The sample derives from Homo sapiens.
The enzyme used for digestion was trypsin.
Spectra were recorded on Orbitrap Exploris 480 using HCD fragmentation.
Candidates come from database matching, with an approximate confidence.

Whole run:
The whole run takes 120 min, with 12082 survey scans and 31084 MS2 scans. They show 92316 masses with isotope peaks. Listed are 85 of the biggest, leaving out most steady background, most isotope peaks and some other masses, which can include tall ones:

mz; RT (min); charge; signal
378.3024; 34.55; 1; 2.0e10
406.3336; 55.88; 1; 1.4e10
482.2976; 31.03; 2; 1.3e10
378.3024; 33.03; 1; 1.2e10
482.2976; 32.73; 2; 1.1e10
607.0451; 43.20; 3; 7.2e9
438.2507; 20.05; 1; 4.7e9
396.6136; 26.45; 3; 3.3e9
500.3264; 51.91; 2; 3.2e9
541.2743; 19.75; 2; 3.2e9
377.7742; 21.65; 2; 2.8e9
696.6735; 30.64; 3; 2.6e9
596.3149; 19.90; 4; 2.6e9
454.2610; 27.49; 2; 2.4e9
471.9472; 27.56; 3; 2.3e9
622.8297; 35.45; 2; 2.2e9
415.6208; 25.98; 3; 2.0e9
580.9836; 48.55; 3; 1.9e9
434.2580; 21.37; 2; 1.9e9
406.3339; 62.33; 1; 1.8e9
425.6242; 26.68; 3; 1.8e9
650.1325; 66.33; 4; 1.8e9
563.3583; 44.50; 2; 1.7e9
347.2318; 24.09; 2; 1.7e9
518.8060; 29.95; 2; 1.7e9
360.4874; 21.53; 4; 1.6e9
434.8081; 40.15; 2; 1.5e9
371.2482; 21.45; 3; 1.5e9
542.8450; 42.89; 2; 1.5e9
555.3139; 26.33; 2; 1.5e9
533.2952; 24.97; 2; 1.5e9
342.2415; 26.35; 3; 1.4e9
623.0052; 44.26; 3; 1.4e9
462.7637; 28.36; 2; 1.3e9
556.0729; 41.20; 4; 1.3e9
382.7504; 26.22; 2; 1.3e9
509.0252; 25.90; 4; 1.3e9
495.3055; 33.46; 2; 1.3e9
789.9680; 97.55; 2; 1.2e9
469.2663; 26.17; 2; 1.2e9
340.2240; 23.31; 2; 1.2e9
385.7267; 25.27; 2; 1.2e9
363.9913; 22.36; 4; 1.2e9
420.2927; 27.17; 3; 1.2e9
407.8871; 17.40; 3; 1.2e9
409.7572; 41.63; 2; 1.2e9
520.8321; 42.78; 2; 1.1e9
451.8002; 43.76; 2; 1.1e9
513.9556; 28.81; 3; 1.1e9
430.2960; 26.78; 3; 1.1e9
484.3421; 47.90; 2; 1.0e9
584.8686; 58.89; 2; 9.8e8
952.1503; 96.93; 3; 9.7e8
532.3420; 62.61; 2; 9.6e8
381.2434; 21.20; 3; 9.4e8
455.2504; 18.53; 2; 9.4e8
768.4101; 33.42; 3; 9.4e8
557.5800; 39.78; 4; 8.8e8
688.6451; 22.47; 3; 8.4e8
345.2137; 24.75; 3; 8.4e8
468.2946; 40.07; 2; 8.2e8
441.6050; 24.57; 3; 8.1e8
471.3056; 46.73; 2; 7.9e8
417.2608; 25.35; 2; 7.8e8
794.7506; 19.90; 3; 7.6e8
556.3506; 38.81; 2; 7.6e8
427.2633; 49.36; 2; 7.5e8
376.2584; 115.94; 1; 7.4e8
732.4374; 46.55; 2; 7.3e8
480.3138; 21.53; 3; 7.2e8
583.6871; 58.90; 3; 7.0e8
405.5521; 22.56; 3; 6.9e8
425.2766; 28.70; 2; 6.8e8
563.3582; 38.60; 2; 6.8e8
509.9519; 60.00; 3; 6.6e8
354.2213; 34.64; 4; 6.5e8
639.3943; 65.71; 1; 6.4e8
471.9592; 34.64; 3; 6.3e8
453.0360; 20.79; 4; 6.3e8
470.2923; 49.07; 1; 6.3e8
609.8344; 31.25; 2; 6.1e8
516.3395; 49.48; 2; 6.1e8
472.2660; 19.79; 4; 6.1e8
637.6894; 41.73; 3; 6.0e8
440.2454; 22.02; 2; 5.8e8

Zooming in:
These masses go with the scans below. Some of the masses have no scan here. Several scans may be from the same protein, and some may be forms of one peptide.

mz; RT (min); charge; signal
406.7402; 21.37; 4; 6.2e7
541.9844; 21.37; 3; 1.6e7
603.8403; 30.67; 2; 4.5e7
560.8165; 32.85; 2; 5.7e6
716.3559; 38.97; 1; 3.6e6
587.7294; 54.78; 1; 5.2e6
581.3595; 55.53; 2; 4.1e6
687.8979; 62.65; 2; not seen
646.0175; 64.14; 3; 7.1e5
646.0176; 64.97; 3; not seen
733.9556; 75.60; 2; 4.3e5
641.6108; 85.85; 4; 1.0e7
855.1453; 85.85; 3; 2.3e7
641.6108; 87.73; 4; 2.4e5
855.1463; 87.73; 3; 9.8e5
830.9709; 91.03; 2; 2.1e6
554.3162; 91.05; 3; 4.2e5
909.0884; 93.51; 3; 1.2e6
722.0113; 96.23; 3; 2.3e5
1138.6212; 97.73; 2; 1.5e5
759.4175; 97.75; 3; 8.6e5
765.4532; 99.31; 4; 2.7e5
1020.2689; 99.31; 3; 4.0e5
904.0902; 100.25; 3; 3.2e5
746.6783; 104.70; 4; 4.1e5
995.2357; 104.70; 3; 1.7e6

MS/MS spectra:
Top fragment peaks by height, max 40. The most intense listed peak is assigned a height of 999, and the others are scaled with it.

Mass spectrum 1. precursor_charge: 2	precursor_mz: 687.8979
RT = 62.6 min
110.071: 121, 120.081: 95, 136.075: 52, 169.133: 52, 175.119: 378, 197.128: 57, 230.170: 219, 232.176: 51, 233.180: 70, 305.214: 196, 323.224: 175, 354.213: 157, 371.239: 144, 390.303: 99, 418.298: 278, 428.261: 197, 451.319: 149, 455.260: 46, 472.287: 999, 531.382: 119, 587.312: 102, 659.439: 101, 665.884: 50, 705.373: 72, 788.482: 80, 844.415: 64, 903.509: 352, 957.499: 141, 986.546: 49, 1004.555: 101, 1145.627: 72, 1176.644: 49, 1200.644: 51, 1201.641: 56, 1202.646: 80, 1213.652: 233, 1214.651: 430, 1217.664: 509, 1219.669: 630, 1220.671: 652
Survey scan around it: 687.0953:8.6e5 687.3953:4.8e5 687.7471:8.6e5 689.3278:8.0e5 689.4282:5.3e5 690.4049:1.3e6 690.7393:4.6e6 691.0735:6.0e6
Annotation:
- y1, 175.119
- y3, 371.239
- y4, 472.287
- y5, 587.312
- y7, 844.415
- y8, 957.499
- b1, 418.298
- b2, 531.382
- b3, 659.439
- b4, 788.482
- b5, 903.509
- b6, 1004.555
- y3-NH3, 354.213
- y4-NH3, 455.260
- b6-H2O, 986.546
- a1, 390.303
- int. PV-CO, 169.133
- int. PV, 197.128
- tag ion, 305.214
Plausible peptides: {"(tmtpro)-LLQEDTPVR": "99%"}
Source protein: a variant or close relative of Periostin (POSTN, Q15063)

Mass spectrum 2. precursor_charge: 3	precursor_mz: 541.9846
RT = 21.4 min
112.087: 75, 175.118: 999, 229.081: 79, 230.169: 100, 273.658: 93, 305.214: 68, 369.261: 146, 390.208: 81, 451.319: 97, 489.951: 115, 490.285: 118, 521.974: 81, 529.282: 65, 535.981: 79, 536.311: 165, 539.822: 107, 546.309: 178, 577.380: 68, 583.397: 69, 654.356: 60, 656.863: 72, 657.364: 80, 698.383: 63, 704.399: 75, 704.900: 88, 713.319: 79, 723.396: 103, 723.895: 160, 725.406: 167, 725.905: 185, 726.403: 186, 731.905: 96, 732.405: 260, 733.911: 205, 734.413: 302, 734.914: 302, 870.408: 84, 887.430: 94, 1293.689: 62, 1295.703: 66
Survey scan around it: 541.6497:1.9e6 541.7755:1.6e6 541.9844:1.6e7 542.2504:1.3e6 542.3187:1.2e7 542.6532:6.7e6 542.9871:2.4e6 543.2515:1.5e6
Annotation:
- y1, 175.118
- y4, 546.309
- y4^2, 273.658
- y7, 887.430
- b1^2, 369.261
- b4^2, 539.822
- y4-NH3, 529.282
- y7-NH3, 870.408
- precursor-H2O^3, 535.981
- precursor-NH3^3, 536.311
- int. PEDTNR, 713.319
- R-NH3 immonium, 112.087
- tag ion, 305.214
Plausible peptides: {"(tmtpro)-K(tmtpro)PEDTNRR": "90%"}
Source protein: Scaffold protein ILK (ILK, Q13418)

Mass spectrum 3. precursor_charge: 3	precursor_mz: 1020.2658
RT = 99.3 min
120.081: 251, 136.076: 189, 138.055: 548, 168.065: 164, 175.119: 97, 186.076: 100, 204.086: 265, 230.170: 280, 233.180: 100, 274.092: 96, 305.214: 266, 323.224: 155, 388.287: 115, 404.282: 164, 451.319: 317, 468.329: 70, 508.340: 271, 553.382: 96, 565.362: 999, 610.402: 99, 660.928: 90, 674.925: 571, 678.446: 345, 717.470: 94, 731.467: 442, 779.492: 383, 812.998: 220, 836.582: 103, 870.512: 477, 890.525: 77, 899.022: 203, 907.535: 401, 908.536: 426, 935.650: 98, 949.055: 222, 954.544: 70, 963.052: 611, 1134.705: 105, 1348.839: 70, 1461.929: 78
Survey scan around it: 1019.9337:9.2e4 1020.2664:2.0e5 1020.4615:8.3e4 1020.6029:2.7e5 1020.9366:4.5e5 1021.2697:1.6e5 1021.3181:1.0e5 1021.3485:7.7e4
Annotation:
- y1, 451.319
- y2, 508.340
- y3, 565.362
- y4, 678.446
- y5, 779.492
- y6, 908.536
- y8, 1134.705
- b1, 404.282
- b2, 836.582
- b3, 935.650
- b3^2, 468.329
- b5^2, 553.382
- b6^2, 610.402
- b7, 1348.839
- b7^2, 674.925
- b8, 1461.929
- b8^2, 731.467
- b9^2, 812.998
- b10^2, 870.512
- b11^2, 899.022
- b12^2, 963.052
- y6-H2O, 890.525
- b12-NH3^2, 954.544
- Y immonium, 136.076
- tag ion, 305.214
Plausible peptides: {"(tmtpro)-VK(tmtpro)VGLNELYN(deam)GQILETIGGK(tmtpro)": "99%"}
Source protein: Periostin (POSTN, Q15063)

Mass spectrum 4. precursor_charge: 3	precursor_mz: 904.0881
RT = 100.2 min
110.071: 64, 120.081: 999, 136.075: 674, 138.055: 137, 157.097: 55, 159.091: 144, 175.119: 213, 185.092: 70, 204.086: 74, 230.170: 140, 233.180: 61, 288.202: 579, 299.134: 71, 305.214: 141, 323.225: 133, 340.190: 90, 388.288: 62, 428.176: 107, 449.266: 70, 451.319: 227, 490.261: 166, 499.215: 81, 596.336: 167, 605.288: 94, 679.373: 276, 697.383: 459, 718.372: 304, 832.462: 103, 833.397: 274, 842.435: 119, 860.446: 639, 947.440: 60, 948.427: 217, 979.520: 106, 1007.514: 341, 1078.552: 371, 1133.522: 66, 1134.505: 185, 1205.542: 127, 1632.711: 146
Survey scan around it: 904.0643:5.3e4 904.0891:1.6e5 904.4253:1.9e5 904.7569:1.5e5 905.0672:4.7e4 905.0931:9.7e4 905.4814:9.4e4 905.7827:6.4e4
Annotation:
- y1, 175.119
- y2, 288.202
- y4, 490.261
- y5, 605.288
- y6, 718.372
- y7, 833.397
- y8, 948.427
- y9, 1134.505
- y10, 1205.542
- y14, 1632.711
- b2, 449.266
- b3, 596.336
- b4, 697.383
- b5, 860.446
- b6, 1007.514
- b7, 1078.552
- b4-H2O, 679.373
- b5-H2O, 842.435
- a6, 979.520
- int. PS-CO, 157.097
- int. PS, 185.092
- int. PSN, 299.134
- int. PSNE, 428.176
- int. SFTY, 499.215
- F immonium, 120.081
- Y immonium, 136.075
- W immonium, 159.091
- tag ion, 305.214
Plausible peptides: {"(tmtpro)-GSFTYFAPSNEAWDN(deam)LDSDIR": "99%"}
Source protein: Periostin (POSTN, Q15063)

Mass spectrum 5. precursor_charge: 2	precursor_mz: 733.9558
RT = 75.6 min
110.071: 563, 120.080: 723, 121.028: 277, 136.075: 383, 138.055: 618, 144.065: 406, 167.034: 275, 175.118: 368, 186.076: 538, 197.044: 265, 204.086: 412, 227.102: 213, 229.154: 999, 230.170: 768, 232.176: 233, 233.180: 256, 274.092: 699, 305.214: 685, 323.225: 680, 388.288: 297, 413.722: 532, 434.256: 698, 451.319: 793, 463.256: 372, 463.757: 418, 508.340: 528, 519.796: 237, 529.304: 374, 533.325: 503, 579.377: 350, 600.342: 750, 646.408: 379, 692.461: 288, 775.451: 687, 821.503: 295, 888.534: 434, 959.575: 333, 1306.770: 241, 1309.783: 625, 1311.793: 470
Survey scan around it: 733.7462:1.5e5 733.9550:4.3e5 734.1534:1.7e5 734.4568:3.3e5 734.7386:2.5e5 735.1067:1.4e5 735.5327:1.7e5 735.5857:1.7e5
Annotation:
- y1, 451.319
- y2, 508.340
- y3, 579.377
- y4, 692.461
- y5, 821.503
- b1, 434.256
- b2, 533.325
- b3, 646.408
- b4, 775.451
- b5, 888.534
- b6, 959.575
- tag ion, 305.214
Plausible peptides: {"(tmtpro)-Q(deam)VIELAGK(tmtpro)": "99%"}
Source protein: Periostin (POSTN, Q15063)

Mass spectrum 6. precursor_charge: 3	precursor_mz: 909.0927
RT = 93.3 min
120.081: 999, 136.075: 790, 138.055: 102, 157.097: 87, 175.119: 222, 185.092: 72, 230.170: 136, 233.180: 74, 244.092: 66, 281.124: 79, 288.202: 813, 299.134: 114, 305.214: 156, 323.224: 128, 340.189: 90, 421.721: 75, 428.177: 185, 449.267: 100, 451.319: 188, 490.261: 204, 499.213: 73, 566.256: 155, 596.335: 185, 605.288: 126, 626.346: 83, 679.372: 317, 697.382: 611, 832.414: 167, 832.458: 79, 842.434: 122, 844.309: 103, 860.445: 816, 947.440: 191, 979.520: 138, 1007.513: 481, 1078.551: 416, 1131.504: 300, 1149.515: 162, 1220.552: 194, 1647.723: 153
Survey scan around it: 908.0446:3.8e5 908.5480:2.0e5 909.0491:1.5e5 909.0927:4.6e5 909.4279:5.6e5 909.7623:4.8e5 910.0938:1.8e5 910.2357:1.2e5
Compared with scan 4, the neutral mass is about 15.01 Da heavier. The peaks in common include scan 4's b4, b5, b6, b7, y1, y2, y4 and y5. Shifted by that mass: scan 4's y9 to 1149.515, y10 to 1220.552, y14 to 1647.723.
Annotation:
- y1, 175.119
- y2, 288.202
- y4, 490.261
- y5, 605.288
- y7, 832.414
- y8, 947.440
- y9, 1149.515
- y10, 1220.552
- y14, 1647.723
- b2, 449.267
- b3, 596.335
- b4, 697.382
- b5, 860.445
- b6, 1007.513
- b7, 1078.551
- y9-H2O, 1131.504
- y9-H2O^2, 566.256
- b4-H2O, 679.372
- b5-H2O, 842.434
- a6, 979.520
- int. PS-CO, 157.097
- int. PS, 185.092
- int. NE, 244.092
- int. PSN-H2O, 281.124
- int. PSN, 299.134
- int. PSNE, 428.177
- int. PSNEA, 499.213
- F immonium, 120.081
- Y immonium, 136.075
- tag ion, 305.214
Plausible peptides: {"(tmtpro)-GSFTYFAPSNEAW(ox)DNLDSDIR": "90%"}
Source protein: Periostin (POSTN, Q15063)

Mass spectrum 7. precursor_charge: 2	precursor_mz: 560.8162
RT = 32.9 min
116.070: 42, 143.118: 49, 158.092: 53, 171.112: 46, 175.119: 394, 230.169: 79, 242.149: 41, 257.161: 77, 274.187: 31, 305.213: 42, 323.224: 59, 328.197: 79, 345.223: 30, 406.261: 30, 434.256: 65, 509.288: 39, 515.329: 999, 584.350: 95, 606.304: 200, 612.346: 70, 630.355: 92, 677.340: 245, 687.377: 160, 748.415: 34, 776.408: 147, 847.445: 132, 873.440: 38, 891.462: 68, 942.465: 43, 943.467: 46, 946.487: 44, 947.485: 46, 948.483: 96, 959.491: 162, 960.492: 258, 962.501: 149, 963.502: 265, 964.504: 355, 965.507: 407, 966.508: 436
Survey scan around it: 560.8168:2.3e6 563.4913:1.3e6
Annotation:
- y1, 175.119
- y2, 274.187
- y3, 345.223
- y5, 515.329
- y6, 630.355
- y7, 687.377
- b1, 434.256
- b3, 606.304
- b4, 677.340
- b5, 776.408
- b6, 847.445
- y1-NH3, 158.092
- y2-NH3, 257.161
- y3-NH3, 328.197
- a1, 406.261
- a5, 748.415
- int. AV-CO, 143.118
- int. AV, 171.112
- int. AVA, 242.149
- tag ion, 305.213
Plausible peptides: {"(tmtpro)-EGN(deam)AVAVR": "99%"}
Source protein: Scaffold protein ILK (ILK, Q13418)

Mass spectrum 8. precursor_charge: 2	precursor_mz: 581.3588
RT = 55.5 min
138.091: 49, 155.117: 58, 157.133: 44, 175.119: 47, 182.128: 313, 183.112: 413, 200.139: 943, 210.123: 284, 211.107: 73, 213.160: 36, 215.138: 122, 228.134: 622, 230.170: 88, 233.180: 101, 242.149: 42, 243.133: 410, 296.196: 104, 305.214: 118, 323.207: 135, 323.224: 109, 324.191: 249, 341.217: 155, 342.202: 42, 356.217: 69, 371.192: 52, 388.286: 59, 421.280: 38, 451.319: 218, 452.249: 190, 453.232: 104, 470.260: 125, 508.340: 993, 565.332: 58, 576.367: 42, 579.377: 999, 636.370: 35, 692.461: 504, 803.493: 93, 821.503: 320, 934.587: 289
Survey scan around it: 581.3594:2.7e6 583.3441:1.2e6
Compared with scan 5, this peptide measures about 305.19 Da lighter. The peaks in common include scan 5's y1, y2, y3, y4 and y5. Moved by the same mass: that scan's b2 to 228.134, b3 to 341.217, b4 to 470.260.
Annotation:
- y1, 451.319
- y2, 508.340
- y3, 579.377
- y4, 692.461
- y5, 821.503
- y6, 934.587
- b2, 228.134
- b3, 341.217
- b4, 470.260
- y5-H2O, 803.493
- b2-H2O, 210.123
- b2-NH3, 211.107
- b3-H2O, 323.207
- b3-NH3, 324.191
- b4-H2O, 452.249
- b4-NH3, 453.232
- b5-H2O, 565.332
- b6-H2O, 636.370
- a2, 200.139
- int. VI, 213.160
- int. IE-CO, 215.138
- int. LAG, 242.149
- int. IE, 243.133
- int. VIE, 342.202
- int. IEL, 356.217
- int. ELAG, 371.192
- tag ion, 305.214
Plausible peptides: {"QVIELAGK(tmtpro)": "99%"}
Source protein: Periostin (POSTN, Q15063)

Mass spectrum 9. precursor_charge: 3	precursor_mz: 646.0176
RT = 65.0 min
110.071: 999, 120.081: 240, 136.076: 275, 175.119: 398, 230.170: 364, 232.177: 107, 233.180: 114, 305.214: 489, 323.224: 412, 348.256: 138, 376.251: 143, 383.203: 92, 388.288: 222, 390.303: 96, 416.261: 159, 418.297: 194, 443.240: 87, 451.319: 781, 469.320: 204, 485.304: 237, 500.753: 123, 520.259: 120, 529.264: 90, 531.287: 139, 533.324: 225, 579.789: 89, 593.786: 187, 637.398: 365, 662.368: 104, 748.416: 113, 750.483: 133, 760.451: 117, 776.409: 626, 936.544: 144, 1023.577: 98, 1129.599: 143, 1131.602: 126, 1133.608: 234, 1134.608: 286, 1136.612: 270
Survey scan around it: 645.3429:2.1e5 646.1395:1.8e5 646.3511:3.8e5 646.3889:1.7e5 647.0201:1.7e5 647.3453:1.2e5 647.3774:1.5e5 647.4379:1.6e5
Annotation:
- y1, 451.319
- y2, 637.398
- y3, 750.483
- y5, 936.544
- y6, 1023.577
- b1, 418.297
- b2, 533.324
- b3, 662.368
- b4, 776.409
- b6^2, 500.753
- b7^2, 529.264
- b8^2, 593.786
- b7-H2O^2, 520.259
- a1, 390.303
- a4, 748.416
- H immonium, 110.071
- tag ion, 305.214
Plausible peptides: {"(tmtpro)-LN(deam)ENHSGELWK(tmtpro)": "99%"}
Source protein: Scaffold protein ILK (ILK, Q13418)

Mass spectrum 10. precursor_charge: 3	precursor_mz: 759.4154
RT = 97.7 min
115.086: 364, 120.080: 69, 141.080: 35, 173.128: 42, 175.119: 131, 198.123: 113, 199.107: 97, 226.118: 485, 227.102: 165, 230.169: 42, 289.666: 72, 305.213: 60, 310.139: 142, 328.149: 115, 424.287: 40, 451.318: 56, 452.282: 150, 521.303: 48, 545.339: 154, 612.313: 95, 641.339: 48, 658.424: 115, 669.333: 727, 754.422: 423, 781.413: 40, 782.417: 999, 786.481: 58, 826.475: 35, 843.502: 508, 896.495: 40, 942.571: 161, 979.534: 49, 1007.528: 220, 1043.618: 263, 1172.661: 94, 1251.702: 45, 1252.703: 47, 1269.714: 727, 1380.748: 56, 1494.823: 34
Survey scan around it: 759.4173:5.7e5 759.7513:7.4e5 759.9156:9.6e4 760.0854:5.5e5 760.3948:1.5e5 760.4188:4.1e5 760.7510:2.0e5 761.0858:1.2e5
Annotation:
- y1, 175.119
- y5, 545.339
- y6, 658.424
- y7, 786.481
- y8, 843.502
- y9, 942.571
- y10, 1043.618
- y11, 1172.661
- y12, 1269.714
- y14, 1494.823
- b1, 452.282
- b2, 612.313
- b3, 669.333
- b4, 782.417
- b6, 1007.528
- y8-NH3, 826.475
- y12-H2O, 1251.702
- y13-NH3, 1380.748
- a1, 424.287
- a3, 641.339
- a4, 754.422
- a6, 979.534
- int. PQ-CO, 198.123
- int. PE-CO, 199.107
- int. PQ, 226.118
- int. PE, 227.102
- int. PET-H2O, 310.139
- int. PET, 328.149
- F immonium, 120.080
- tag ion, 305.213
- y12-H2O M+1, 1252.703
Plausible peptides: {"(tmtpro)-FC(cam)GLPQPETVGQLGTVLR": "99%"}
Source protein: Myeloperoxidase (MPO, P05164)

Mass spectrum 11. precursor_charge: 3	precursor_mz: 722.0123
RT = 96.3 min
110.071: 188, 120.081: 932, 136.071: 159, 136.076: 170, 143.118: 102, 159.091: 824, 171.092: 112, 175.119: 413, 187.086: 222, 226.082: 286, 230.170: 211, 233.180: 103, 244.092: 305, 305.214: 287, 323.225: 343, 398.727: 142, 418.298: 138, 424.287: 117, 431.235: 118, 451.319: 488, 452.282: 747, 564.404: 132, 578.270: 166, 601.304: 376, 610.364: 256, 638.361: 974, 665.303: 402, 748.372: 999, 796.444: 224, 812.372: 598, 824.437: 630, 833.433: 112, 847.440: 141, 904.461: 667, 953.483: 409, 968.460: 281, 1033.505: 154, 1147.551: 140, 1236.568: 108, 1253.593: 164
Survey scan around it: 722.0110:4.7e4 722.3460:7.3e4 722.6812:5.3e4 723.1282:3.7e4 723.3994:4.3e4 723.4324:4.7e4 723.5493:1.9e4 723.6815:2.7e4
Annotation:
- y1, 175.119
- y3, 431.235
- y4, 578.270
- y5, 665.303
- y6, 812.372
- y8, 968.460
- b1, 452.282
- b2, 638.361
- b3, 824.437
- b4, 953.483
- b7, 1253.593
- y5-CH4SO, 601.304
- y6-CH4SO, 748.372
- y7-CH4SO, 847.440
- y8-CH4SO, 904.461
- y9-CH4SO, 1033.505
- y10-CH4SO, 1147.551
- b7-NH3, 1236.568
- a1, 424.287
- a2, 610.364
- a3, 796.444
- int. EN-H2O, 226.082
- int. EN, 244.092
- F immonium, 120.081
- W immonium, 159.091
- tag ion, 305.214
Plausible peptides: {"(tmtpro)-FWWENEGVFSM(ox)QQR": "99%"}
Source protein: Myeloperoxidase (MPO, P05164)

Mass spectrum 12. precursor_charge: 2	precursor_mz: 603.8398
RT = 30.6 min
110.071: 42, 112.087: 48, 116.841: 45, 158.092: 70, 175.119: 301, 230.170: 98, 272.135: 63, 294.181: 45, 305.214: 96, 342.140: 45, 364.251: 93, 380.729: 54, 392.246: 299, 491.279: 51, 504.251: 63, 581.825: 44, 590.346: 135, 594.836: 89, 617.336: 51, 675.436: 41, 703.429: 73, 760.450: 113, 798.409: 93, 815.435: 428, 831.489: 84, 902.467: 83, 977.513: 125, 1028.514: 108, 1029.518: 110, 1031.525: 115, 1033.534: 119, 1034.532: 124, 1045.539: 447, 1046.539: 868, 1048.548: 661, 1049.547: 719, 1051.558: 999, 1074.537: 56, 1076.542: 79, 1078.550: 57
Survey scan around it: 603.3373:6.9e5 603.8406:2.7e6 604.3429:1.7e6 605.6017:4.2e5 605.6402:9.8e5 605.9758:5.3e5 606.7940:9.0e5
Annotation:
- y1, 175.119
- y5, 504.251
- y6, 617.336
- y8, 815.435
- b1, 392.246
- b3, 590.346
- b4, 703.429
- b5, 760.450
- b6, 831.489
- y1-NH3, 158.092
- y2-NH3, 272.135
- y8-NH3, 798.409
- a1, 364.251
- a4, 675.436
- precursor-H2O^2, 594.836
- R-NH3 immonium, 112.087
- tag ion, 305.214
Plausible peptides: {"(tmtpro)-SPTLGASNR": "99%"}
Source protein: Myeloperoxidase (MPO, P05164)

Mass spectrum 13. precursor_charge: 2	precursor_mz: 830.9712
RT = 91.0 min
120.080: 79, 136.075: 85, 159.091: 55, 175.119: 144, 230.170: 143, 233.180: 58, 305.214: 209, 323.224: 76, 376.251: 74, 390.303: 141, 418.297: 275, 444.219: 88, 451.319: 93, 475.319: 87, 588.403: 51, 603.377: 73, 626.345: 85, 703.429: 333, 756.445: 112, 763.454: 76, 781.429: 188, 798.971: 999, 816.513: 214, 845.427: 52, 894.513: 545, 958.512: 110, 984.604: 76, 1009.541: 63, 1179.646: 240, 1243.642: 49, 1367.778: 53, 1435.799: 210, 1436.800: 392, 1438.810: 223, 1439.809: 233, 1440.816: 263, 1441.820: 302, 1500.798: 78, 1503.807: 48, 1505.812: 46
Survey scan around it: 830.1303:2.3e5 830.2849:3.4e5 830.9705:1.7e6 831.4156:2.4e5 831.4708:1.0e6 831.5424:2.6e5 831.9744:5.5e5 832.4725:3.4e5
Annotation:
- y1, 175.119
- y7, 845.427
- y8, 958.512
- y11, 1243.642
- b1, 418.297
- b2, 475.319
- b3, 588.403
- b4, 703.429
- b5, 816.513
- b7, 984.604
- y7-CH4SO, 781.429
- y8-CH4SO, 894.513
- y9-CH4SO, 1009.541
- y11-CH4SO, 1179.646
- a1, 390.303
- precursor-CH4SO^2, 798.971
- tag ion, 305.214
Plausible peptides: {"(tmtpro)-IGLDLPALNM(ox)QR": "99%"}
Source protein: Myeloperoxidase (MPO, P05164)

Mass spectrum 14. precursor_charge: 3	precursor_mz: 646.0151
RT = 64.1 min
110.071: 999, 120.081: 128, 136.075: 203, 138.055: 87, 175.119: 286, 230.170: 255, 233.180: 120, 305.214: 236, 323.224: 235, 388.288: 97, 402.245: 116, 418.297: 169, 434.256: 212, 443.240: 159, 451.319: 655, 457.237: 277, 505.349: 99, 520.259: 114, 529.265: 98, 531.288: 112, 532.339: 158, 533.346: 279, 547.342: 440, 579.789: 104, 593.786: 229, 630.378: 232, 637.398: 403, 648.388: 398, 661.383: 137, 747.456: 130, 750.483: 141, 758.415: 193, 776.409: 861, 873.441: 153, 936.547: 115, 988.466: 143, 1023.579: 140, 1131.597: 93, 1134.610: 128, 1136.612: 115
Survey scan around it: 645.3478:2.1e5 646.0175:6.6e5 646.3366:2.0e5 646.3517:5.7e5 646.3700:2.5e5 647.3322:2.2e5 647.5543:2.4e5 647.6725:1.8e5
Same precursor as scan 9. A modification may sit on another residue here, which would move the fragments between the two sites. The peaks in common include that scan's b4, b7^2, b8^2, y1, y2, y3, y5 and y6.
Annotation:
- y1, 451.319
- y2, 637.398
- y3, 750.483
- y5, 936.547
- y6, 1023.579
- b1, 418.297
- b2, 532.339
- b3, 661.383
- b4, 776.409
- b5^2, 457.237
- b7^2, 529.265
- b8^2, 593.786
- b7-H2O^2, 520.259
- H immonium, 110.071
- tag ion, 305.214
Plausible peptides: {"(tmtpro)-LNEN(deam)HSGELWK(tmtpro)": "99%"}
Source protein: Scaffold protein ILK (ILK, Q13418)

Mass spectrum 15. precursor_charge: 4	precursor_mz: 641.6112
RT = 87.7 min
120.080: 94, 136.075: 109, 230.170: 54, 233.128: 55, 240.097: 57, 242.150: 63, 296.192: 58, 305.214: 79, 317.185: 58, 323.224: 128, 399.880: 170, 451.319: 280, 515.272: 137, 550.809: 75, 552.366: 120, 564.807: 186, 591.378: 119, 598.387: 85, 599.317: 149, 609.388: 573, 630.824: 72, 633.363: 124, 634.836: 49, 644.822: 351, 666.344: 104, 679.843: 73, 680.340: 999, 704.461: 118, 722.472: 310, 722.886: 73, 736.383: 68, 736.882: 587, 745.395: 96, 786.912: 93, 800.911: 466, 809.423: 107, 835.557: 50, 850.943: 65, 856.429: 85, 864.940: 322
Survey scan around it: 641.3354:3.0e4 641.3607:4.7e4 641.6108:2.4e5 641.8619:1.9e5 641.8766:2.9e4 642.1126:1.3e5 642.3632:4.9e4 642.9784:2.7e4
Annotation:
- y1, 451.319
- y2, 552.366
- y3, 609.388
- y4, 722.472
- y5, 835.557
- b3, 633.363
- b3^2, 317.185
- b7^2, 515.272
- b8^2, 564.807
- b9^2, 644.822
- b10^2, 680.340
- b11^2, 736.882
- b12^2, 800.911
- b13^2, 864.940
- y3-H2O, 591.378
- y3-H2O^2, 296.192
- y4-H2O, 704.461
- b13-NH3^2, 856.429
- int. LQ, 242.150
- tag ion, 305.214
Plausible peptides: {"(tmtpro)-GRDQGPNVC(cam)ALQQILGTK(tmtpro)": "99%"}
Source protein: Periostin (POSTN, Q15063)

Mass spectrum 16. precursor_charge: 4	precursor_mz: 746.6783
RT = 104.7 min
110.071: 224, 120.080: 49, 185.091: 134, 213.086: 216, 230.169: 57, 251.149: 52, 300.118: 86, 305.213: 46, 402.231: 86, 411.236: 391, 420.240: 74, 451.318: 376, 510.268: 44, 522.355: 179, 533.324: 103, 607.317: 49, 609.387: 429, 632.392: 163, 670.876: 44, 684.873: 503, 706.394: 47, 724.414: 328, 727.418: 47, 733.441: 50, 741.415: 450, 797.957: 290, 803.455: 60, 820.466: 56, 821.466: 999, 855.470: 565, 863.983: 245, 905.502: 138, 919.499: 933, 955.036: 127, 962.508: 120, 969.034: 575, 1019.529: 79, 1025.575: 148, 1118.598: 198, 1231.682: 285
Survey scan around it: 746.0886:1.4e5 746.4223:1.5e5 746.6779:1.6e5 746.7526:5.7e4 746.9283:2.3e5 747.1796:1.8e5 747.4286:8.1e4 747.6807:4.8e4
Annotation:
- y1, 451.318
- y2, 522.355
- y3, 609.387
- y4, 724.414
- y5, 821.466
- y5^2, 411.236
- b1, 420.240
- b2, 533.324
- b3, 632.392
- b4, 733.441
- b6, 962.508
- b7, 1019.529
- b8, 1118.598
- b9, 1231.682
- b10^2, 684.873
- b11^2, 741.415
- b12^2, 797.957
- b13^2, 855.470
- b14^2, 919.499
- b15^2, 969.034
- b16^2, 1025.575
- y5-H2O, 803.455
- y5-H2O^2, 402.231
- int. PD-CO, 185.091
- int. PD, 213.086
- int. IH, 251.149
- int. PDS, 300.118
- H immonium, 110.071
- tag ion, 305.213
Plausible peptides: {"(tmtpro)-DIVTNN(deam)GVIHLIDQVLIPDSAK(tmtpro)": "85%", "(tmtpro)-DIVTN(deam)NGVIHLIDQVLIPDSAK(tmtpro)": "15%"}
Source protein: Periostin (POSTN, Q15063)

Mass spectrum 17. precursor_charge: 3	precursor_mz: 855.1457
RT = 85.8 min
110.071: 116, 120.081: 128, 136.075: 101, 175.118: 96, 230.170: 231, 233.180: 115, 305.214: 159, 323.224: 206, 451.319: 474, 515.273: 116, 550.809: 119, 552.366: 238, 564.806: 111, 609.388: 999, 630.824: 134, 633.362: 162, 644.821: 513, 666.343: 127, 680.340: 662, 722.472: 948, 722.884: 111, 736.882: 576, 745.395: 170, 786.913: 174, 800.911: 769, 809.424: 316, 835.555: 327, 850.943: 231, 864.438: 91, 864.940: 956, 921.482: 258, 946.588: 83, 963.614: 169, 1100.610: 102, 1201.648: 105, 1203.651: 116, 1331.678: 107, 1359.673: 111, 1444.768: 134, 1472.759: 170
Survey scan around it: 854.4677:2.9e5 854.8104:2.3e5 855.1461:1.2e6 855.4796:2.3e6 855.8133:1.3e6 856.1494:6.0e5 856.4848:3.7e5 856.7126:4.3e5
Same neutral mass as scan 15, in a different charge state, but 2 min earlier. Recurring here: scan 15's b11^2, b12^2, b13^2, y1, y2, y3, y4 and y5.
Annotation:
- y1, 451.319
- y2, 552.366
- y3, 609.388
- y4, 722.472
- y5, 835.555
- y6, 963.614
- b3, 633.362
- b7^2, 515.273
- b8^2, 564.806
- b9^2, 644.821
- b10, 1359.673
- b10^2, 680.340
- b11, 1472.759
- b11^2, 736.882
- b12^2, 800.911
- b13^2, 864.940
- b14^2, 921.482
- y6-NH3, 946.588
- a10, 1331.678
- a11, 1444.768
- tag ion, 305.214
Plausible peptides: {"(tmtpro)-GRDQGPNVC(cam)ALQQILGTK(tmtpro)": "99%"}
Source protein: Periostin (POSTN, Q15063)

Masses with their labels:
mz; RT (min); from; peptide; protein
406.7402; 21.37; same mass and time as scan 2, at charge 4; (tmtpro)-K(tmtpro)PEDTNRR; ILK
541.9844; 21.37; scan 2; (tmtpro)-K(tmtpro)PEDTNRR; ILK
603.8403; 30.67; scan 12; (tmtpro)-SPTLGASNR; MPO
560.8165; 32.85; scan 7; (tmtpro)-EGN(deam)AVAVR; ILK
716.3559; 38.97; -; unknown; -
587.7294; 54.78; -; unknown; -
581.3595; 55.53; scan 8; QVIELAGK(tmtpro); POSTN
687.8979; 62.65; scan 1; (tmtpro)-LLQEDTPVR; a variant or close relative of POSTN
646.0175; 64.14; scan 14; (tmtpro)-LNEN(deam)HSGELWK(tmtpro); ILK
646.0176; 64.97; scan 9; (tmtpro)-LN(deam)ENHSGELWK(tmtpro); ILK
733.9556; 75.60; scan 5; (tmtpro)-Q(deam)VIELAGK(tmtpro); POSTN
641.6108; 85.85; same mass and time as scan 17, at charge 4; (tmtpro)-GRDQGPNVC(cam)ALQQILGTK(tmtpro); POSTN
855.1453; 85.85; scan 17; (tmtpro)-GRDQGPNVC(cam)ALQQILGTK(tmtpro); POSTN
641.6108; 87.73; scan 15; (tmtpro)-GRDQGPNVC(cam)ALQQILGTK(tmtpro); POSTN
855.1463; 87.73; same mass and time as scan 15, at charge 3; (tmtpro)-GRDQGPNVC(cam)ALQQILGTK(tmtpro); POSTN
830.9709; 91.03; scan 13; (tmtpro)-IGLDLPALNM(ox)QR; MPO
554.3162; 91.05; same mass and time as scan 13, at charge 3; (tmtpro)-IGLDLPALNM(ox)QR; MPO
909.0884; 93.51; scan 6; (tmtpro)-GSFTYFAPSNEAW(ox)DNLDSDIR; POSTN
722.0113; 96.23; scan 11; (tmtpro)-FWWENEGVFSM(ox)QQR; MPO
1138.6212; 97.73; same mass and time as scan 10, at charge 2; (tmtpro)-FC(cam)GLPQPETVGQLGTVLR; MPO
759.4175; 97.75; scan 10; (tmtpro)-FC(cam)GLPQPETVGQLGTVLR; MPO
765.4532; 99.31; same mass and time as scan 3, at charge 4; (tmtpro)-VK(tmtpro)VGLNELYN(deam)GQILETIGGK(tmtpro); POSTN
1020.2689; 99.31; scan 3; (tmtpro)-VK(tmtpro)VGLNELYN(deam)GQILETIGGK(tmtpro); POSTN
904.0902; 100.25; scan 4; (tmtpro)-GSFTYFAPSNEAWDN(deam)LDSDIR; POSTN
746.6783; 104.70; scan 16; (tmtpro)-DIVTNN(deam)GVIHLIDQVLIPDSAK(tmtpro) (site uncertain); POSTN
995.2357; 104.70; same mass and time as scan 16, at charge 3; (tmtpro)-DIVTNN(deam)GVIHLIDQVLIPDSAK(tmtpro) (site uncertain); POSTN

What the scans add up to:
- Scans 1, 3, 4, 5, 6, 8, 15, 16 and 17: 6 peptides of Periostin (POSTN, Q15063) or of its close relatives.
- Scans 2, 7, 9 and 14: 3 peptides of Scaffold protein ILK (ILK, Q13418). These scans cover residues 10-17, 199-209 and 364-371 of its 452 residues.
- Scans 10, 11, 12 and 13: 4 peptides of Myeloperoxidase (MPO, P05164). These scans cover residues 185-193, 579-590, 605-622 and 678-691 of its 745 residues.